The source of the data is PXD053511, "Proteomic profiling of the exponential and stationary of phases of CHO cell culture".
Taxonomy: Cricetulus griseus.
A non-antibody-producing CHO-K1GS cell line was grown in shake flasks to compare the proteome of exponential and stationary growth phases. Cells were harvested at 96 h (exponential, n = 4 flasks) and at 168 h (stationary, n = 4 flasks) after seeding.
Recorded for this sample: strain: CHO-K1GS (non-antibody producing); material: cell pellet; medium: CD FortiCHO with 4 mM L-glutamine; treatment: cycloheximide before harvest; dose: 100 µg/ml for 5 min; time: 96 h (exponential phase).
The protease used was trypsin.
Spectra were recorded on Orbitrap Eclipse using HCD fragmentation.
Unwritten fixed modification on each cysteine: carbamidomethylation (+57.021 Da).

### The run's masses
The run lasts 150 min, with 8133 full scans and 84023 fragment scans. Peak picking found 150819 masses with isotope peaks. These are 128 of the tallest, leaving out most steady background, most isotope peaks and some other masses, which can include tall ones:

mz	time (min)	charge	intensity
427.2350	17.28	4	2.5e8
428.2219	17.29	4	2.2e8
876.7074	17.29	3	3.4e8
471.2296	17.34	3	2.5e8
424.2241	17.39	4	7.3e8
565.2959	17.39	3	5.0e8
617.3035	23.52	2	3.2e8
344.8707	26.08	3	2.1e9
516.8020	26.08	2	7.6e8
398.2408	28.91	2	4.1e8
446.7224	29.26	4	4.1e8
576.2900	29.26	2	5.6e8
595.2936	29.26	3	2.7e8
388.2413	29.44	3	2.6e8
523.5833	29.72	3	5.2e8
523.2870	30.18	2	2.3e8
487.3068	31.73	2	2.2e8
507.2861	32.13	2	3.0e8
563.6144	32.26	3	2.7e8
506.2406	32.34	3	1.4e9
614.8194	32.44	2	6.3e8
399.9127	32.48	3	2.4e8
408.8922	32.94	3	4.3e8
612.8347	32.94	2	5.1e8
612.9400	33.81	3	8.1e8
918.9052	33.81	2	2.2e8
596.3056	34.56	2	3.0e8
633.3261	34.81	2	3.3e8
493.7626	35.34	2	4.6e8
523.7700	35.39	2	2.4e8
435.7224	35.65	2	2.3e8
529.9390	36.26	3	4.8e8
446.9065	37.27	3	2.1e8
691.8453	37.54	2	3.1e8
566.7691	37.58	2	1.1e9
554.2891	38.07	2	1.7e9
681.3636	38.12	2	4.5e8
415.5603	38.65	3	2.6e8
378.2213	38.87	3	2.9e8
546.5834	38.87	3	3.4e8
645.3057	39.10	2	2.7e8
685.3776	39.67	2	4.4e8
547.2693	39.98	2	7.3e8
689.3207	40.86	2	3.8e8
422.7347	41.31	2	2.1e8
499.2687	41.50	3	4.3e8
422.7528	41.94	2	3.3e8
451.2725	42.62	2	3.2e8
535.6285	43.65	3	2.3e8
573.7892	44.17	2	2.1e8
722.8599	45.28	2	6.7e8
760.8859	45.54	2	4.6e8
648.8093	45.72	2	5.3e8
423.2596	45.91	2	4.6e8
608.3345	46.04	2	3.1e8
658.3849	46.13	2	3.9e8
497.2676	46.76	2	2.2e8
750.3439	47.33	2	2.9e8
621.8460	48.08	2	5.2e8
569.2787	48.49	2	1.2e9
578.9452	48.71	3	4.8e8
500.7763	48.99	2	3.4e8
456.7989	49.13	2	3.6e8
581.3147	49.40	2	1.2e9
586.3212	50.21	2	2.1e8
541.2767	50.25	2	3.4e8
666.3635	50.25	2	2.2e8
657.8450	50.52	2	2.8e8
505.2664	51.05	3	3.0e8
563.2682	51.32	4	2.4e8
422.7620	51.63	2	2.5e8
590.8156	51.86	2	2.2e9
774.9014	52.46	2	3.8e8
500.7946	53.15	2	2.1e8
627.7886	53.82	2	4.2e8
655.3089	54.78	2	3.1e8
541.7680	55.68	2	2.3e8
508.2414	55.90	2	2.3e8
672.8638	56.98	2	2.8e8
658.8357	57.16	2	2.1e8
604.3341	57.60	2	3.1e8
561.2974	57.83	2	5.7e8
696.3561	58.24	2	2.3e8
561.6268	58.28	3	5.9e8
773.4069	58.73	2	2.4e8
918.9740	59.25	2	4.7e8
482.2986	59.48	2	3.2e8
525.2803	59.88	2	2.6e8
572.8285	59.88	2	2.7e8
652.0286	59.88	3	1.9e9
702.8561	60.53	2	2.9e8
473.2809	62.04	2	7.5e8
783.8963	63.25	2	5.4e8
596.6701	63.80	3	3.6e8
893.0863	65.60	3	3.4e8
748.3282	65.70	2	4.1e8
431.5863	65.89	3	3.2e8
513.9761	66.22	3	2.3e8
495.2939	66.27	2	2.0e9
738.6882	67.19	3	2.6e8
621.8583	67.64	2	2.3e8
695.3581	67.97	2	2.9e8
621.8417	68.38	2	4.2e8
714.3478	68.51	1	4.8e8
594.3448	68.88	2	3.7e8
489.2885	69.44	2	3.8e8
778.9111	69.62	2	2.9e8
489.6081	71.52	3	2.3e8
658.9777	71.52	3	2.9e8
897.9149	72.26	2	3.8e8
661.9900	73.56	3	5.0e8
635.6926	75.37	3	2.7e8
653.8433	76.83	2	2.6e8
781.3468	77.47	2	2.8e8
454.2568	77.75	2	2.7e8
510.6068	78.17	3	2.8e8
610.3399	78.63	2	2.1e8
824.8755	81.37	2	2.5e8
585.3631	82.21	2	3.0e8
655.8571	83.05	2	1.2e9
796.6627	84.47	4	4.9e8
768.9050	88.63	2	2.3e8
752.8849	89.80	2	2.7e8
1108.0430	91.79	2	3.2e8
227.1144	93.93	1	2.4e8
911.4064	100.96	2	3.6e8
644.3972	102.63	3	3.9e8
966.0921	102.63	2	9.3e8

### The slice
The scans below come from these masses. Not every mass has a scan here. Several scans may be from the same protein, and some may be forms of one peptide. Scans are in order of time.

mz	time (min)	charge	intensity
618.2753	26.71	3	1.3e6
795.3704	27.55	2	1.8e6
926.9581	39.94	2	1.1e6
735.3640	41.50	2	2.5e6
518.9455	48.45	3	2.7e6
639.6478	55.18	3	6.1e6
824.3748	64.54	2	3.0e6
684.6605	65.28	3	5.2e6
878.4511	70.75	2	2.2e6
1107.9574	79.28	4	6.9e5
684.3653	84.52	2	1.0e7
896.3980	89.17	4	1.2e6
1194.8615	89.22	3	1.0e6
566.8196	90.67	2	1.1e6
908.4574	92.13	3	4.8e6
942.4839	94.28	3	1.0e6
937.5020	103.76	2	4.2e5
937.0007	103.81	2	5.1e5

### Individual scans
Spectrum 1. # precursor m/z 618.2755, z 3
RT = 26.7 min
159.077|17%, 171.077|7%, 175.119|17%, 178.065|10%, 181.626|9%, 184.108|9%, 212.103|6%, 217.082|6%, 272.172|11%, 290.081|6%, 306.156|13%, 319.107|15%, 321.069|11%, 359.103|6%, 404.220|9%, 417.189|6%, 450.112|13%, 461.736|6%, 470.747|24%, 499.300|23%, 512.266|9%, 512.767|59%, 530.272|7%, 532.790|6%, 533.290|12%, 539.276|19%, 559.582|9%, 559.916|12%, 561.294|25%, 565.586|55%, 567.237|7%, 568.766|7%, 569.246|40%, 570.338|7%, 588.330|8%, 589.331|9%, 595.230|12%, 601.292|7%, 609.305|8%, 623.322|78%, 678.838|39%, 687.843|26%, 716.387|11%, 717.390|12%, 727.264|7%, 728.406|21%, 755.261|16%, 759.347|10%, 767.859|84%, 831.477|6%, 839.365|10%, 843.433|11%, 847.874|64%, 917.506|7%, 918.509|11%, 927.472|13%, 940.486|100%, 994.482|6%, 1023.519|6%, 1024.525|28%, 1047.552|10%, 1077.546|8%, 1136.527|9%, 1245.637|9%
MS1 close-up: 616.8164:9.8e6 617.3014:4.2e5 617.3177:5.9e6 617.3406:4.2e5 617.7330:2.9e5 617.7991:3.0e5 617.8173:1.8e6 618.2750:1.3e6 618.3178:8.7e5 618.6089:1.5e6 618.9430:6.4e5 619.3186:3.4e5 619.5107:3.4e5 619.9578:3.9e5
Annotation: 175.119 y1, 499.300 y5, 570.338 y6, 728.406 y8, 843.433 y9, 940.486 y10, 470.747 y10++, 1077.546 y11, 539.276 y11++, 1245.637 y13, 623.322 y13++, 687.843 y14++, 767.859 y15++, 847.874 y16++, 565.586 y16+++, 159.077 b2, 319.107 b3, 530.272 y11-H2O++, 678.838 y14-H2O++, 759.347 y15-NH3++, 839.365 y16-NH3++, 212.103 internal-GPG, 290.081 internal-CE, 306.156 internal-PAH, 321.069 internal-CC, 450.112 internal-CCE
Proposed sequence: SACCEPAHPDGTAGPGIR (high)
Protein: Taperin (A0A8C2QGA0)

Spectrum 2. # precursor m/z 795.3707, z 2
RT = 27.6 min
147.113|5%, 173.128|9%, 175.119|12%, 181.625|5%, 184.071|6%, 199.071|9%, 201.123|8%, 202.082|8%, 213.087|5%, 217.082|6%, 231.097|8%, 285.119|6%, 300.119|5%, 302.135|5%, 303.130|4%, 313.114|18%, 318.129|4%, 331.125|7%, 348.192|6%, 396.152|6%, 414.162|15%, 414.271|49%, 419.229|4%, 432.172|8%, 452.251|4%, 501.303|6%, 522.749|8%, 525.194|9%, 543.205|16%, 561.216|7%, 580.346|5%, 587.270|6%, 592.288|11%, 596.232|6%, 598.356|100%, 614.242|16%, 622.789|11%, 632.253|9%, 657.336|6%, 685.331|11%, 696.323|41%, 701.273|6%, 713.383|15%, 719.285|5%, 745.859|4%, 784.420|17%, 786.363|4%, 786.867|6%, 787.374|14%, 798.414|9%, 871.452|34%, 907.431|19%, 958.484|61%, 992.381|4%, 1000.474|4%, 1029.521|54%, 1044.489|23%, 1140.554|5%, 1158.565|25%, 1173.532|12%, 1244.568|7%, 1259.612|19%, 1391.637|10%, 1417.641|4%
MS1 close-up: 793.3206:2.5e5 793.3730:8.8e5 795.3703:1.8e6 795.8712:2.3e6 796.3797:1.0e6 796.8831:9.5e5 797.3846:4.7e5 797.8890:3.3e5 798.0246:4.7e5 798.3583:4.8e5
Annotation: 147.113 y1, 414.271 y4, 501.303 y5, 598.356 y6, 713.383 y7, 784.420 y8, 871.452 y9, 958.484 y10, 1029.521 y11, 1158.565 y12, 1259.612 y13, 202.082 b3, 331.125 b4, 432.172 b5, 561.216 b6, 632.253 b7, 719.285 b8, 992.381 b11, 580.346 y6-H2O, 1140.554 y12-H2O, 184.071 b3-H2O, 313.114 b4-H2O, 414.162 b5-H2O, 543.205 b6-H2O, 614.242 b7-H2O, 701.273 b8-H2O, 303.130 a4, 786.363 parent-H2O++, 199.071 internal-SE-H2O, 213.087 internal-DP, 217.082 internal-SE, 231.097 internal-ET, 300.119 internal-DPS, 302.135 internal-TEA, 318.129 internal-SET, 452.251 internal-PSPGI, 786.867 parent-H2O++ 13C
Proposed sequence: GGSETEASSADPSPGIK (high)
Protein: Ribosomal RNA processing 1 (Rrp1, A0A3L7IEK8)

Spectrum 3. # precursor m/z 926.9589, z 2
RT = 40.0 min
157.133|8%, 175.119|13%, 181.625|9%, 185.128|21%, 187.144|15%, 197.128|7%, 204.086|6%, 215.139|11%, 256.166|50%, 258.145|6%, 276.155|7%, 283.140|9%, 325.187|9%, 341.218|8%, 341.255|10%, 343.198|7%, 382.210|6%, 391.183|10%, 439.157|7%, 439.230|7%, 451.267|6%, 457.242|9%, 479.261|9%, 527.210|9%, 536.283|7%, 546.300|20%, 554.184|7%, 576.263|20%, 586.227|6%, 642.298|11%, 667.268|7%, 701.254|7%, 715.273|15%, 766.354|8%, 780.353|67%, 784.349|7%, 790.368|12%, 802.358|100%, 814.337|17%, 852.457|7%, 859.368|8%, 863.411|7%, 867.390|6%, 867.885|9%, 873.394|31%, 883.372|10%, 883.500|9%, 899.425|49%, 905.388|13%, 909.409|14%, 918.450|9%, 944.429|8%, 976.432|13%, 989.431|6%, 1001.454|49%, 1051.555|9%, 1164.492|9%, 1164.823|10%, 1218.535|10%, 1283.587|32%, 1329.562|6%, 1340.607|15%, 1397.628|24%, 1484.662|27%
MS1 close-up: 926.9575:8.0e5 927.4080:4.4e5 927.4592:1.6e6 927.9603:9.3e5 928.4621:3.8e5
Annotation: 276.155 y2, 391.183 y3, 576.263 y5, 802.358 y7, 873.394 y8, 944.429 y9, 1001.454 y10, 1283.587 y13, 642.298 y13++, 1340.607 y14, 1397.628 y15, 1484.662 y16, 185.128 b2, 256.166 b3, 852.457 b10, 1051.555 b13, 258.145 y2-H2O, 784.349 y7-H2O, 790.368 y17-H2O++, 157.133 a2, 918.450 parent-NH3++, 283.140 internal-PGQ, 343.198 internal-AALS, 527.210 internal-PEGQD
Proposed sequence: LAALSGGPGQGAAPEGQDEK (high)
Protein: Taperin (A0A8C2QGA0)

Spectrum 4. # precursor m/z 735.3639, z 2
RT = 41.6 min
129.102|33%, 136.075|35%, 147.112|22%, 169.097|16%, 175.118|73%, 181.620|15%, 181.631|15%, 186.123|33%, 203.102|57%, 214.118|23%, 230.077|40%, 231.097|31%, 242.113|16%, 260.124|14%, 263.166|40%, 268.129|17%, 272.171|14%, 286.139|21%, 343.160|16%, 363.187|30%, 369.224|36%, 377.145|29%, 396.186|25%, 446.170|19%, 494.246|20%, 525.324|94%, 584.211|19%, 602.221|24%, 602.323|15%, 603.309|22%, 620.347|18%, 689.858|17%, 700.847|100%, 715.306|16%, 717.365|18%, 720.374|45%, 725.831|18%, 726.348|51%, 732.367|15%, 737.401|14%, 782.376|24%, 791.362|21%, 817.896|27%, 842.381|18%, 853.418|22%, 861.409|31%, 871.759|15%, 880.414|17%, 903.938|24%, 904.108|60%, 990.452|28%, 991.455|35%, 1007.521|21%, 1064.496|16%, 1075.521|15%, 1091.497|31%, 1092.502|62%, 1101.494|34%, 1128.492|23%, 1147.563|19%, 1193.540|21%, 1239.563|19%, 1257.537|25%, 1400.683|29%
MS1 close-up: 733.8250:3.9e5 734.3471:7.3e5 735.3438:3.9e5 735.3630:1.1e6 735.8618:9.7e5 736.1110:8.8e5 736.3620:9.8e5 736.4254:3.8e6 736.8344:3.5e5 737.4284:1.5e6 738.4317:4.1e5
Annotation: 175.118 y1, 272.171 y2, 369.224 y3, 525.324 y4, 737.401 y6, 286.139 b3, 446.170 b4, 1101.494 b10, 720.374 y6-NH3, 1007.521 y9-NH3, 268.129 b3-H2O, 602.221 b6-H2O, 715.306 b7-H2O, 726.348 parent-H2O++
Proposed sequence: (+42.01)-ATACSSLPDRPPR (high)
Protein: ATP-dependent RNA helicase (Ddx31, A0A9J7GCV1)

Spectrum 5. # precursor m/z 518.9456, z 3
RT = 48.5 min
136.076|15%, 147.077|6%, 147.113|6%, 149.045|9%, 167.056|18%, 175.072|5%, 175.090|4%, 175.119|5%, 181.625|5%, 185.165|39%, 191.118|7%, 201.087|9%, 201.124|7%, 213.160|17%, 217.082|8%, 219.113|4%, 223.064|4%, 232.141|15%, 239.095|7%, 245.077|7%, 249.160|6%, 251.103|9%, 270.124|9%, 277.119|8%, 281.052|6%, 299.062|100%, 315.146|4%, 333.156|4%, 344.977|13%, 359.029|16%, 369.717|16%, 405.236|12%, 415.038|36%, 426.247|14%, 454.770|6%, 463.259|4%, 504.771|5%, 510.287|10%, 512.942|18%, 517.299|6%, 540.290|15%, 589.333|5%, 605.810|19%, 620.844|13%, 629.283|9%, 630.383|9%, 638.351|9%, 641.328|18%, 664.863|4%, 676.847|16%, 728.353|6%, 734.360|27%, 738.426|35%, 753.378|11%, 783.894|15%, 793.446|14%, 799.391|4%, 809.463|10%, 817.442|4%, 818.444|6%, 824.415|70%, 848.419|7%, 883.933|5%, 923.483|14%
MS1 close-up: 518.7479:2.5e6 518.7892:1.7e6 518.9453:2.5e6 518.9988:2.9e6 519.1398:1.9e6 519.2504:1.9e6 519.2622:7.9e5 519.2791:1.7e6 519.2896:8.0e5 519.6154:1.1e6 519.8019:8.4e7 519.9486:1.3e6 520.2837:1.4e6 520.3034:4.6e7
Annotation: 175.119 y1, 426.247 y4, 738.426 y7, 369.717 y7++, 809.463 y8, 405.236 y8++, 454.770 y9++, 620.844 y12++, 315.146 b2, 510.287 y10-NH3++, 629.283 b5-H2O, 728.353 b6-H2O, 799.391 b7-H2O, 512.942 parent-H2O+++
Proposed sequence: QWGFQVAPSKPGPR (fairly high)
Protein: ATP-dependent RNA helicase (Ddx31, A0A9J7GCV1)

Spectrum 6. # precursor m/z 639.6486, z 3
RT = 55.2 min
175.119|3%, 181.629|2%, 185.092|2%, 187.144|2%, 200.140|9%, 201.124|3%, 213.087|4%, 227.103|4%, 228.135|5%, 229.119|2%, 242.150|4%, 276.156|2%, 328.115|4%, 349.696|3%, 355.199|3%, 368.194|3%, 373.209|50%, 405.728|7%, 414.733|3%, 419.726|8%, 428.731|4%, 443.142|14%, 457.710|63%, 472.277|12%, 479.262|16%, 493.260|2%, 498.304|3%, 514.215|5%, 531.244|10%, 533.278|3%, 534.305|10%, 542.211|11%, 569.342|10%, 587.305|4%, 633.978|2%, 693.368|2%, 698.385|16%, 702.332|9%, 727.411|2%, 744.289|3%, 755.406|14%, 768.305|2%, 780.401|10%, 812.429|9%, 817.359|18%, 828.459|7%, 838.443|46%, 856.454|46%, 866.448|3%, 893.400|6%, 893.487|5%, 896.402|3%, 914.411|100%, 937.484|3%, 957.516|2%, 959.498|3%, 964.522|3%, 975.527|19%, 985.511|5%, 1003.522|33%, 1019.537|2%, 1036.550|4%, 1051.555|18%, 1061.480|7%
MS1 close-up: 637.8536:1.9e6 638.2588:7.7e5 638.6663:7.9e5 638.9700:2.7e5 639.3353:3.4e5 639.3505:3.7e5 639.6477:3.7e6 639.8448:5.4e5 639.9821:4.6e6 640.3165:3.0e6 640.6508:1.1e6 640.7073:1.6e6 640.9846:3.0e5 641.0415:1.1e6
Annotation: 276.156 y2, 373.209 y3, 472.277 y4, 587.305 y5, 702.332 y6, 817.359 y7, 914.411 y8, 457.710 y8++, 1061.480 y9, 531.244 y9++, 498.304 b4, 569.342 b5, 698.385 b6, 349.696 b6++, 755.406 b7, 856.454 b8, 428.731 b8++, 1003.522 b9, 355.199 y3-H2O, 896.402 y8-H2O, 368.194 b3-NH3, 838.443 b8-H2O, 419.726 b8-H2O++, 985.511 b9-H2O, 493.260 b9-H2O++, 727.411 a7, 828.459 a8, 975.527 a9, 633.978 parent-NH3+++, 185.092 internal-PD-CO, 201.124 internal-DL-CO, 213.087 internal-PD, 227.103 internal-PE, 229.119 internal-DL, 328.115 internal-PDD, 443.142 internal-PDDD, 542.211 internal-PDDDV
Proposed sequence: LRDLAEGTFPDDDVPEK (high)
Protein: Ribosomal RNA processing 1 (Rrp1, A0A3L7IEK8)

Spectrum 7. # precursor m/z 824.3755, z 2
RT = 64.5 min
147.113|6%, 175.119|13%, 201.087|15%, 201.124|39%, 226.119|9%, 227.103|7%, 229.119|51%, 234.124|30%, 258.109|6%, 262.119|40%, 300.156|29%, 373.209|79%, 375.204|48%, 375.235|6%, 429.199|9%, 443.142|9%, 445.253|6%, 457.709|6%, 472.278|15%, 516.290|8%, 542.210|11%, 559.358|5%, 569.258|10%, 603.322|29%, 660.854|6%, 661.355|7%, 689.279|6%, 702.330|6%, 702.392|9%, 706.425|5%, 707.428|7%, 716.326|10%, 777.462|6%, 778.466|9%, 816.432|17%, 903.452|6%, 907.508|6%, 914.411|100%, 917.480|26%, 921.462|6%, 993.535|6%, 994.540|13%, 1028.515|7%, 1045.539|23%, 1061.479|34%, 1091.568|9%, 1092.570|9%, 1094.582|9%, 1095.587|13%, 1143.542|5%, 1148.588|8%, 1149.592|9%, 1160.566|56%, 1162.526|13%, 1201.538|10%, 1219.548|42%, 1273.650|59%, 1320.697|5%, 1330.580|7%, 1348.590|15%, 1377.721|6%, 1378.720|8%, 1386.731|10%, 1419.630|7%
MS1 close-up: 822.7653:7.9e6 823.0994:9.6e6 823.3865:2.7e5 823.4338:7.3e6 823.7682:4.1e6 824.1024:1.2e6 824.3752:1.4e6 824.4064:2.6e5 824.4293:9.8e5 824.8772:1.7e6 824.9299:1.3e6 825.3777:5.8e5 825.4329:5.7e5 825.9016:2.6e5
Relative to scan 6, the neutral mass is about 269.19 Da lighter. The peaks in common include that scan's y3, y4, y6, y8, y8++ and y9. Shifted by that mass: that scan's b4 to 229.119 (b2 here), b5 to 300.156 (b3 here), b6 to 429.199 (b4 here).
Annotation: 147.113 y1, 373.209 y3, 472.278 y4, 702.330 y6, 914.411 y8, 457.709 y8++, 1061.479 y9, 1162.526 y10, 1219.548 y11, 1348.590 y12, 1419.630 y13, 229.119 b2, 300.156 b3, 429.199 b4, 1201.538 y11-H2O, 1330.580 y12-H2O, 569.258 b6-H2O, 716.326 b7-H2O, 201.124 a2, 201.087 internal-AE, 227.103 internal-PE, 258.109 internal-AEG, 443.142 internal-PDDD, 542.210 internal-PDDDV
Proposed sequence: DLAEGTFPDDDVPEK (high)
Protein: Ribosomal RNA processing 1 (Rrp1, A0A3L7IEK8)

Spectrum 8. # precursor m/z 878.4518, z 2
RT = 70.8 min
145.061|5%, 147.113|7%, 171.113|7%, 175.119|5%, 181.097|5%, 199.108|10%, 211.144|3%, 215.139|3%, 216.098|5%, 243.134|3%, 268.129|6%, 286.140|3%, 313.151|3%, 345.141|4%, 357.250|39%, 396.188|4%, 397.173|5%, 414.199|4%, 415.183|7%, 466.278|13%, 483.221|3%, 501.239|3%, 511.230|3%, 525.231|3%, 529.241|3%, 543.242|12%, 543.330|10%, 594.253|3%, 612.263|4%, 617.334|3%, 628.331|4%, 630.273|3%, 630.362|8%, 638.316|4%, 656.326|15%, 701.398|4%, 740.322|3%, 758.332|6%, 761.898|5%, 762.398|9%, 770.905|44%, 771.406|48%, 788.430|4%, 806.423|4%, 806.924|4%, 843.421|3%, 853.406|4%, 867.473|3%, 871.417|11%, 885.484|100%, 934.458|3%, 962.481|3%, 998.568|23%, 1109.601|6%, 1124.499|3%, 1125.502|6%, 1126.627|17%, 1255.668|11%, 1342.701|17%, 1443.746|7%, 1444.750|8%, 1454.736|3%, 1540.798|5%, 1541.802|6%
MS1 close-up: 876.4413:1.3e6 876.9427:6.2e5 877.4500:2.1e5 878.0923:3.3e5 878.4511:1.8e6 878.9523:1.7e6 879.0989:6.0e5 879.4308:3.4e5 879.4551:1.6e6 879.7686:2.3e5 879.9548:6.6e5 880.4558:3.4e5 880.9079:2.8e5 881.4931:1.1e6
Annotation: 147.113 y1, 357.250 y3, 543.330 y4, 630.362 y5, 701.398 y6, 788.430 y7, 885.484 y8, 998.568 y9, 1126.627 y10, 1255.668 y11, 1342.701 y12, 1443.746 y13, 1540.798 y14, 770.905 y14++, 806.423 y15++, 145.061 b2, 216.098 b3, 313.151 b4, 414.199 b5, 630.273 b7, 758.332 b8, 871.417 b9, 771.406 y7-NH3, 867.473 y8-H2O, 1109.601 y10-NH3, 761.898 y14-H2O++, 762.398 y14-NH3++, 396.188 b5-H2O, 483.221 b6-H2O, 612.263 b7-H2O, 740.322 b8-H2O, 853.406 b9-H2O, 843.421 a9, 171.113 internal-PT-CO, 181.097 internal-PT-H2O, 199.108 internal-PT, 211.144 internal-LP, 268.129 internal-PTS-H2O, 286.140 internal-PTS, 345.141 internal-SEQ, 415.183 internal-PTSE, 529.241 internal-PSASW, 543.242 internal-PTSEQ, 656.326 internal-PTSEQL, 806.924 y15++ 13C, 1444.750 y13 13C, 1541.802 y14 13C
Proposed sequence: SGAPTSEQLPSASWPLK (high)
Protein: ATP-dependent RNA helicase (Ddx31, A0A9J7GCV1)

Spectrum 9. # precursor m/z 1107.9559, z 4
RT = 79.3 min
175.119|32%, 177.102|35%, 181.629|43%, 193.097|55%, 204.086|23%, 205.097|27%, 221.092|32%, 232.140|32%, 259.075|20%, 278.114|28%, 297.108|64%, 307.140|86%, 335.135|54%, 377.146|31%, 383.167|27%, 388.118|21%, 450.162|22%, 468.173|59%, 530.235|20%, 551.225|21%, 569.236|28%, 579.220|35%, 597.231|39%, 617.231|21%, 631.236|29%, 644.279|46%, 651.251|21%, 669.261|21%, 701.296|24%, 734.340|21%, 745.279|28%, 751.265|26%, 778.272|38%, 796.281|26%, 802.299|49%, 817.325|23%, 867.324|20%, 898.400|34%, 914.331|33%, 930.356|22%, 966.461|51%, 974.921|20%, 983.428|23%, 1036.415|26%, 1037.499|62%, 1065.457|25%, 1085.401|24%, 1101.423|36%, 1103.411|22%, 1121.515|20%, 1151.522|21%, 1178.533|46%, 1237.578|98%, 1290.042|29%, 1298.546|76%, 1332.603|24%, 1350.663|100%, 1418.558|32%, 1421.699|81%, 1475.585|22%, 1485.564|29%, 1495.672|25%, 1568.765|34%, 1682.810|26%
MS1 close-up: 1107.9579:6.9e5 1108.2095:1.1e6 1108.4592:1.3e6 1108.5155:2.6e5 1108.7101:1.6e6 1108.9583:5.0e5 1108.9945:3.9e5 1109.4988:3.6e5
Annotation: no ion series assigned
Proposed sequence: no peptide assigned

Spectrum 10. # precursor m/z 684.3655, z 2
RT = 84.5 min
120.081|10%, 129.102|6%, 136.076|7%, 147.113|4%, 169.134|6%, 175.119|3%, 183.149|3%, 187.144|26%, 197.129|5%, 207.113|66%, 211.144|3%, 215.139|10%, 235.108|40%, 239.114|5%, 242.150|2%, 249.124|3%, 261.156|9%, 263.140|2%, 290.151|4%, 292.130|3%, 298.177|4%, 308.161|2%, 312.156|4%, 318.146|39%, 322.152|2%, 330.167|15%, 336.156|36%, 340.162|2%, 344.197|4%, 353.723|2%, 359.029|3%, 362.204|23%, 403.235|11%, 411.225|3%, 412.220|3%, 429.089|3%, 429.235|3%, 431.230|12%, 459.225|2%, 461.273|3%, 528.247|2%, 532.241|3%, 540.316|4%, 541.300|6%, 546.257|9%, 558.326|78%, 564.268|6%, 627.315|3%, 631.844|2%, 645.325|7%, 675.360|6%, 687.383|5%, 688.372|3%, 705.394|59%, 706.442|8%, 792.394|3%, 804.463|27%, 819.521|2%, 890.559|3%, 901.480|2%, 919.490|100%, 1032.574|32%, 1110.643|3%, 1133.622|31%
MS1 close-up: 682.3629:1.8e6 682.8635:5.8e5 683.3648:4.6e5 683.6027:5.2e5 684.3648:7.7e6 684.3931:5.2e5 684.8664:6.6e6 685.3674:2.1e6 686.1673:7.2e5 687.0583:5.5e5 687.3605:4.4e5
Annotation: 147.113 y1, 261.156 y2, 362.204 y3, 461.273 y4, 558.326 y5, 705.394 y6, 804.463 y7, 919.490 y8, 1032.574 y9, 1133.622 y10, 235.108 b2, 336.156 b3, 564.268 b5, 129.102 y1-H2O, 344.197 y3-H2O, 540.316 y5-H2O, 541.300 y5-NH3, 687.383 y6-H2O, 688.372 y6-NH3, 901.480 y8-H2O, 631.844 y11-H2O++, 318.146 b3-H2O, 431.230 b4-H2O, 546.257 b5-H2O, 645.325 b6-H2O, 792.394 b7-H2O, 207.113 a2, 308.161 a3, 675.360 parent-H2O++, 169.134 internal-PV-CO, 187.144 internal-TI-CO, 197.129 internal-PV, 215.139 internal-TI, 249.124 internal-FT, 298.177 internal-PVT, 312.156 internal-TID-H2O, 330.167 internal-TID, 412.220 internal-PVTN, 429.235 internal-TIDV, 459.225 internal-DVFP, 120.081 imm F
Proposed sequence: SFTIDVFPVTNK (high)
Protein: T-complex protein 1 subunit zeta (H671_4g12862, A0A061I221)

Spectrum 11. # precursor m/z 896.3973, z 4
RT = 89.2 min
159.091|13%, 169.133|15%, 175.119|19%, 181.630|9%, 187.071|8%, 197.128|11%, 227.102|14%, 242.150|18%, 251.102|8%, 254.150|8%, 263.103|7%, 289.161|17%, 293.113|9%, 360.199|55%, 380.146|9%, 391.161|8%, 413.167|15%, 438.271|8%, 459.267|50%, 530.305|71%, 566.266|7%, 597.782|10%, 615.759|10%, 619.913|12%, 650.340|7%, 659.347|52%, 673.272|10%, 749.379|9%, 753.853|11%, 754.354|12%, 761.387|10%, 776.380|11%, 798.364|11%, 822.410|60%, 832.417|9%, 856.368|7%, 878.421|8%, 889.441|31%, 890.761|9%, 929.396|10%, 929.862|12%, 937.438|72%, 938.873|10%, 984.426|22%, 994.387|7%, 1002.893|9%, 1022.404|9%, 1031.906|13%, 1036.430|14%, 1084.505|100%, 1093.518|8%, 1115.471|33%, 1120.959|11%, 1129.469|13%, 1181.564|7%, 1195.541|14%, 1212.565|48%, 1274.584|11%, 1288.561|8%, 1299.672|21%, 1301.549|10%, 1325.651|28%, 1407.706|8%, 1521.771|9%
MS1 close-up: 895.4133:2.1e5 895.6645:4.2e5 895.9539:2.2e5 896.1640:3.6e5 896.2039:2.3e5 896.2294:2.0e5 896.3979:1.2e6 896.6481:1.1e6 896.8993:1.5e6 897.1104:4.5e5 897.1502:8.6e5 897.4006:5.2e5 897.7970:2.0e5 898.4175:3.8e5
Annotation: 175.119 y1, 289.161 y2, 360.199 y3, 459.267 y4, 530.305 y5, 659.347 y6, 822.410 y7, 937.438 y8, 1084.505 y9, 1212.565 y10, 1325.651 y11, 1521.771 y13, 761.387 y13++, 187.071 b2, 413.167 b4, 856.368 b8, 984.426 b9, 1115.471 b10, 1301.549 b11, 1002.893 b17++, 1129.469 b20++, 1195.541 y10-NH3, 597.782 y10-H2O++, 994.387 b17-NH3++, 1022.404 b18-H2O++, 1120.959 b20-NH3++, 169.133 internal-PV-CO, 197.128 internal-PV, 227.102 internal-PE, 242.150 internal-LQ, 254.150 internal-GPV, 263.103 internal-FD, 293.113 internal-YE, 391.161 internal-QFD, 438.271 internal-PVLQ, 159.091 imm W
Proposed sequence: ADPEADKEQMWDDEENTGPVLQFDYEAVANR (high)
Protein: Ribosomal RNA processing 1 (Rrp1, A0A3L7IEK8)

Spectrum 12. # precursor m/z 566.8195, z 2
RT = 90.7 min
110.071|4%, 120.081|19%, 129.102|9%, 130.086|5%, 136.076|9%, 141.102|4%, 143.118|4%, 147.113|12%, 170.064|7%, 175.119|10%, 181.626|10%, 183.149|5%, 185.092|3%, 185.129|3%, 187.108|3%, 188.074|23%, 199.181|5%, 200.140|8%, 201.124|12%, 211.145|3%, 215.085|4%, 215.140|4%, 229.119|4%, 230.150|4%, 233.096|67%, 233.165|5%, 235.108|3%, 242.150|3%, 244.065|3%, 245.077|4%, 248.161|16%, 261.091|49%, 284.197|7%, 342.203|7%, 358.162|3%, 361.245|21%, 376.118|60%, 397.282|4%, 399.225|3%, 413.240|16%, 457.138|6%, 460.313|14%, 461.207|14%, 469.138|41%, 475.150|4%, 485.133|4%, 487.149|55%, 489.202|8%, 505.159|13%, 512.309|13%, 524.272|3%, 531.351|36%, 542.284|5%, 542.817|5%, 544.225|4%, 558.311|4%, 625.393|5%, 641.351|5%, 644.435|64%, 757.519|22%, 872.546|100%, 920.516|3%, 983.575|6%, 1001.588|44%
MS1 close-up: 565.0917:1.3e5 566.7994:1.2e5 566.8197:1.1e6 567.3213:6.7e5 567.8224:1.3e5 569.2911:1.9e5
Annotation: 147.113 y1, 248.161 y2, 361.245 y3, 460.313 y4, 531.351 y5, 644.435 y6, 757.519 y7, 872.546 y8, 1001.588 y9, 261.091 b2, 376.118 b3, 489.202 b4, 129.102 y1-H2O, 130.086 y1-NH3, 230.150 y2-H2O, 983.575 y9-H2O, 233.096 a2, 461.207 a4, 558.311 parent-NH3++, 185.129 internal-LA, 201.124 internal-DI-CO, 215.140 internal-LT, 229.119 internal-DI, 245.077 internal-ED, 284.197 internal-LAV, 342.203 internal-DIL, 358.162 internal-EDI, 397.282 internal-ILAV, 413.240 internal-DILA
Proposed sequence: MEDILAVLTK (high)
Protein: ATP-dependent RNA helicase (Ddx31, A0A9J7GCV1)

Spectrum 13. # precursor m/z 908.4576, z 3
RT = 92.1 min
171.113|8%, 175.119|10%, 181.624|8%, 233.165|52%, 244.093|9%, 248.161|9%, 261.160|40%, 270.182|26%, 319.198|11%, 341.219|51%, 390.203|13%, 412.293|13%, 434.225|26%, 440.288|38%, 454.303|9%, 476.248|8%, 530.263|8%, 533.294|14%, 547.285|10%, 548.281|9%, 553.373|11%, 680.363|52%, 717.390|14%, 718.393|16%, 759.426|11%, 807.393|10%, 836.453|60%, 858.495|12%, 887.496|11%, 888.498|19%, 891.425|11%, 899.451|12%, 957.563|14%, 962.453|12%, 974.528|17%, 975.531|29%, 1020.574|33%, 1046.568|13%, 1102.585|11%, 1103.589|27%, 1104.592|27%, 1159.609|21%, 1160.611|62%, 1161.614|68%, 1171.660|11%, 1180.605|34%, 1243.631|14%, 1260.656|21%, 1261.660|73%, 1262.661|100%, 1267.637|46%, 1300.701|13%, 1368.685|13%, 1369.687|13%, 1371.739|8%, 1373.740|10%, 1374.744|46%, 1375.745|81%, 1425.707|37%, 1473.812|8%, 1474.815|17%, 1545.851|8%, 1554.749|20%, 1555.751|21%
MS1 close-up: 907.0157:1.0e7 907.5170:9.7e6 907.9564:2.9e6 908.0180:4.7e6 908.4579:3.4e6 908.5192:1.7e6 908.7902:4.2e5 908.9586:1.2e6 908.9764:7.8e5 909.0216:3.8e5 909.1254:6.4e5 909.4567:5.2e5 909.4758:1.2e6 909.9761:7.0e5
Annotation: 175.119 y1, 891.425 y7, 962.453 y8, 1243.631 y11, 807.393 y15++, 1369.687 y13-H2O
Proposed sequence: AQLVSTVDGAPAPEGSPLAAEMQWAAR (low)
Protein: Taperin (A0A8C2QGA0), if the peptide is right
Likely interfering peptide: GLVAVITGGASGLGLATAER, 2+, precursor 907.02. Ions: 171.113 b2, 270.182 b3, 341.219 b4, 440.288 b5, 476.248 y4, 547.285 y5, 553.373 b6, 717.390 y7, 887.496 y9, 974.528 y10, 1102.585 y12, 1159.609 y13, 1260.656 y14, 1373.740 y15

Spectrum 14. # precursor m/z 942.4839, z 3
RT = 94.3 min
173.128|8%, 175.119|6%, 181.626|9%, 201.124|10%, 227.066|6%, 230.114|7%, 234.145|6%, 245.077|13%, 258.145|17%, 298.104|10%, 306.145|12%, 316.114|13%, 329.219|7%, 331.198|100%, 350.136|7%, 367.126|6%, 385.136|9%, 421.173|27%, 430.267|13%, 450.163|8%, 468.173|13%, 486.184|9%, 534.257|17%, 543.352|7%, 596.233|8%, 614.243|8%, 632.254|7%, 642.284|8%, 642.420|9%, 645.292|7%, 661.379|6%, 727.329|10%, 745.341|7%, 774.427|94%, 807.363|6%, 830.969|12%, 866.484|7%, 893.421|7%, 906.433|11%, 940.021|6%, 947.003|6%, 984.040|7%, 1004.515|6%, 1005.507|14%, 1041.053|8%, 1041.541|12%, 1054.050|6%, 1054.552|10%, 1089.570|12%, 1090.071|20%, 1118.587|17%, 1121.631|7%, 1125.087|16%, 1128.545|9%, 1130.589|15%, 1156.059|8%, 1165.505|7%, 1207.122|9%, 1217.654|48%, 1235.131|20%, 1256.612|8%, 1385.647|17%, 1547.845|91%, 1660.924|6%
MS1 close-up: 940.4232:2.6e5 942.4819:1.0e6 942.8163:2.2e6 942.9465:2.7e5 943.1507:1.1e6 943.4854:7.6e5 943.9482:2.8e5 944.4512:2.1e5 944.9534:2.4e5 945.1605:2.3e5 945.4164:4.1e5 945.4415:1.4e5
Annotation: 234.145 y2, 331.198 y3, 430.267 y4, 543.352 y5, 642.420 y6, 1121.631 y10, 661.379 y12++, 1547.845 y14, 774.427 y14++, 1660.924 y15, 830.969 y15++, 866.484 y16++, 940.021 y17++, 1041.053 y19++, 245.077 b2, 316.114 b3, 632.254 b6, 745.341 b7, 1165.505 b11, 227.066 b2-H2O, 298.104 b3-H2O, 385.136 b4-H2O, 486.184 b5-H2O, 614.243 b6-H2O, 727.329 b7-H2O, 173.128 internal-SL-CO, 201.124 internal-SL, 230.114 internal-TQ, 306.145 internal-SFA, 350.136 internal-DSF, 421.173 internal-DSFA
Proposed sequence: EDASTQLDSFAIPESLDQHVVLVPSK (high)
Protein: ATP-dependent RNA helicase (Ddx31, A0A9J7GCV1)

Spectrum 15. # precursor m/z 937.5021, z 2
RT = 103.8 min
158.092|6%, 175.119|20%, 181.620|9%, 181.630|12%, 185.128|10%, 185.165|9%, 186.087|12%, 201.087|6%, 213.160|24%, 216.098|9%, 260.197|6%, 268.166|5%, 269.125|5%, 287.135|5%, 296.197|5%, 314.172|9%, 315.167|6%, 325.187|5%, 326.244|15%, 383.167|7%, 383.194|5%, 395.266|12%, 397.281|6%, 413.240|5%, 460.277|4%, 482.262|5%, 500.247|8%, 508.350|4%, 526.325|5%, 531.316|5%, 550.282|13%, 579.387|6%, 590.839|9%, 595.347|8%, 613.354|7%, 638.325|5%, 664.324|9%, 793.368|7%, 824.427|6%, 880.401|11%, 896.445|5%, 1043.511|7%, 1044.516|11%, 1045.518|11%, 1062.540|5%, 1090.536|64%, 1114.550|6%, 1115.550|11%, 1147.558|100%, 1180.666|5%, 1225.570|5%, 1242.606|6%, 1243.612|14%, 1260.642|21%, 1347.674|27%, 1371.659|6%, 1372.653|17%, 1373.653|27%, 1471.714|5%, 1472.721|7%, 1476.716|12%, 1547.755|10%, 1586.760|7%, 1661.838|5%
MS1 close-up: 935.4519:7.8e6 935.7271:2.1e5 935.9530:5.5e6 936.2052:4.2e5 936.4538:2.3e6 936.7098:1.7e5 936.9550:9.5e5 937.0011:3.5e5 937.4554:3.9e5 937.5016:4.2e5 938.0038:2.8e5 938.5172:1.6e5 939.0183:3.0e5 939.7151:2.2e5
Annotation: 175.119 y1, 550.282 y4, 664.324 y5, 793.368 y6, 880.401 y7, 1090.536 y9, 1147.558 y10, 1260.642 y11, 1347.674 y12, 1476.716 y13, 1547.755 y14, 213.160 b2, 326.244 b3, 397.281 b4, 526.325 b5, 613.354 b6, 158.092 y1-NH3, 1243.612 y11-NH3, 595.347 b6-H2O, 185.165 a2, 185.128 internal-LA, 201.087 internal-AE, 268.166 internal-LGP, 314.172 internal-LAE, 413.240 internal-VLAE
Proposed sequence: LVLAESLGPLSENPFMR isolated at M+1 (high)
Protein: Taperin (A0A8C2QGA0)

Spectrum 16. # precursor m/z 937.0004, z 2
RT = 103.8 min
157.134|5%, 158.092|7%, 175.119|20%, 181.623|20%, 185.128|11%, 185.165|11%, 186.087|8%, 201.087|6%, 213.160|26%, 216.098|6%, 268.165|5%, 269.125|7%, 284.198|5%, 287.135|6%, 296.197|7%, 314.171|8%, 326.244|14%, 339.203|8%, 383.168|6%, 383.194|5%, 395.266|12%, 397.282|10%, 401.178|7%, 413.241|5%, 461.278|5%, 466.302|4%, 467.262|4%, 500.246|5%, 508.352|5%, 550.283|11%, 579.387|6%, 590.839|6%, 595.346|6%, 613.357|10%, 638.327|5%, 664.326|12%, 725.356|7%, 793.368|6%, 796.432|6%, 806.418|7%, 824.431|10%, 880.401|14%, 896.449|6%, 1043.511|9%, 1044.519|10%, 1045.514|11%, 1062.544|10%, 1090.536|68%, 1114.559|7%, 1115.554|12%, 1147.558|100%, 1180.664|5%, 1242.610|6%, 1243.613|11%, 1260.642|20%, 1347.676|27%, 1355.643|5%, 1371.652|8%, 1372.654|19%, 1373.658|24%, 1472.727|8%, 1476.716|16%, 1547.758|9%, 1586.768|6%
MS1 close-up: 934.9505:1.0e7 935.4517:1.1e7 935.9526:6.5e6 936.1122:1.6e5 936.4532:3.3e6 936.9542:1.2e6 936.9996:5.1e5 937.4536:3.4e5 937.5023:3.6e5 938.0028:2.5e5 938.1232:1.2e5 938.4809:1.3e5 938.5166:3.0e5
Annotation: 175.119 y1, 550.283 y4, 664.326 y5, 793.368 y6, 880.401 y7, 1090.536 y9, 1147.558 y10, 1260.642 y11, 1347.676 y12, 1476.716 y13, 1547.758 y14, 213.160 b2, 326.244 b3, 397.282 b4, 613.357 b6, 158.092 y1-NH3, 1243.613 y11-NH3, 595.346 b6-H2O, 185.165 a2, 157.134 internal-LA-CO, 185.128 internal-LA, 201.087 internal-AE, 268.165 internal-LGP, 284.198 internal-VLA, 314.171 internal-LAE, 413.241 internal-VLAE
Proposed sequence: LVLAESLGPLSENPFMR (high)
Protein: Taperin (A0A8C2QGA0)

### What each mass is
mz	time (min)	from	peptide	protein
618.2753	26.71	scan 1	SACCEPAHPDGTAGPGIR	Taperin (A0A8C2QGA0)
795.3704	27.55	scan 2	GGSETEASSADPSPGIK	Rrp1
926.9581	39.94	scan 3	LAALSGGPGQGAAPEGQDEK	Taperin (A0A8C2QGA0)
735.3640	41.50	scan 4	(+42.01)-ATACSSLPDRPPR	Ddx31
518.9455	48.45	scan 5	QWGFQVAPSKPGPR	Ddx31
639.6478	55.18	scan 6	LRDLAEGTFPDDDVPEK	Rrp1
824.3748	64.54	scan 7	DLAEGTFPDDDVPEK	Rrp1
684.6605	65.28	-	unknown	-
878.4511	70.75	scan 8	SGAPTSEQLPSASWPLK	Ddx31
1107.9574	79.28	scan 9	unknown	-
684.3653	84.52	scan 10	SFTIDVFPVTNK	T-complex protein 1 subunit zeta (A0A061I221)
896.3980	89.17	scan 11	ADPEADKEQMWDDEENTGPVLQFDYEAVANR	Rrp1
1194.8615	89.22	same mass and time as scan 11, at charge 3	ADPEADKEQMWDDEENTGPVLQFDYEAVANR	Rrp1
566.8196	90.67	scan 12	MEDILAVLTK	Ddx31
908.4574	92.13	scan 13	AQLVSTVDGAPAPEGSPLAAEMQWAAR (uncertain)	Taperin (A0A8C2QGA0), if the peptide is right
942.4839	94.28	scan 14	EDASTQLDSFAIPESLDQHVVLVPSK	Ddx31
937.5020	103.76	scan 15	LVLAESLGPLSENPFMR isolated at M+1	Taperin (A0A8C2QGA0)
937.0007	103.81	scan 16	LVLAESLGPLSENPFMR	Taperin (A0A8C2QGA0)

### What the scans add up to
- Scans 1, 3, 15 and 16: 3 peptides of Taperin (A0A8C2QGA0). These scans cover residues 30-66 and 208-225 of its 749 residues. Scan 13 may belong here too.
- Scans 2, 6, 7 and 11: 4 peptides of Ribosomal RNA processing 1 (Rrp1, A0A3L7IEK8). These scans cover residues 275-305, 330-346 and 376-392 of its 439 residues.
- Scans 4, 5, 8, 12 and 14: 5 peptides of ATP-dependent RNA helicase (Ddx31, A0A9J7GCV1). These scans cover residues 2-14, 352-377, 424-440, 574-583 and 728-741 of its 743 residues.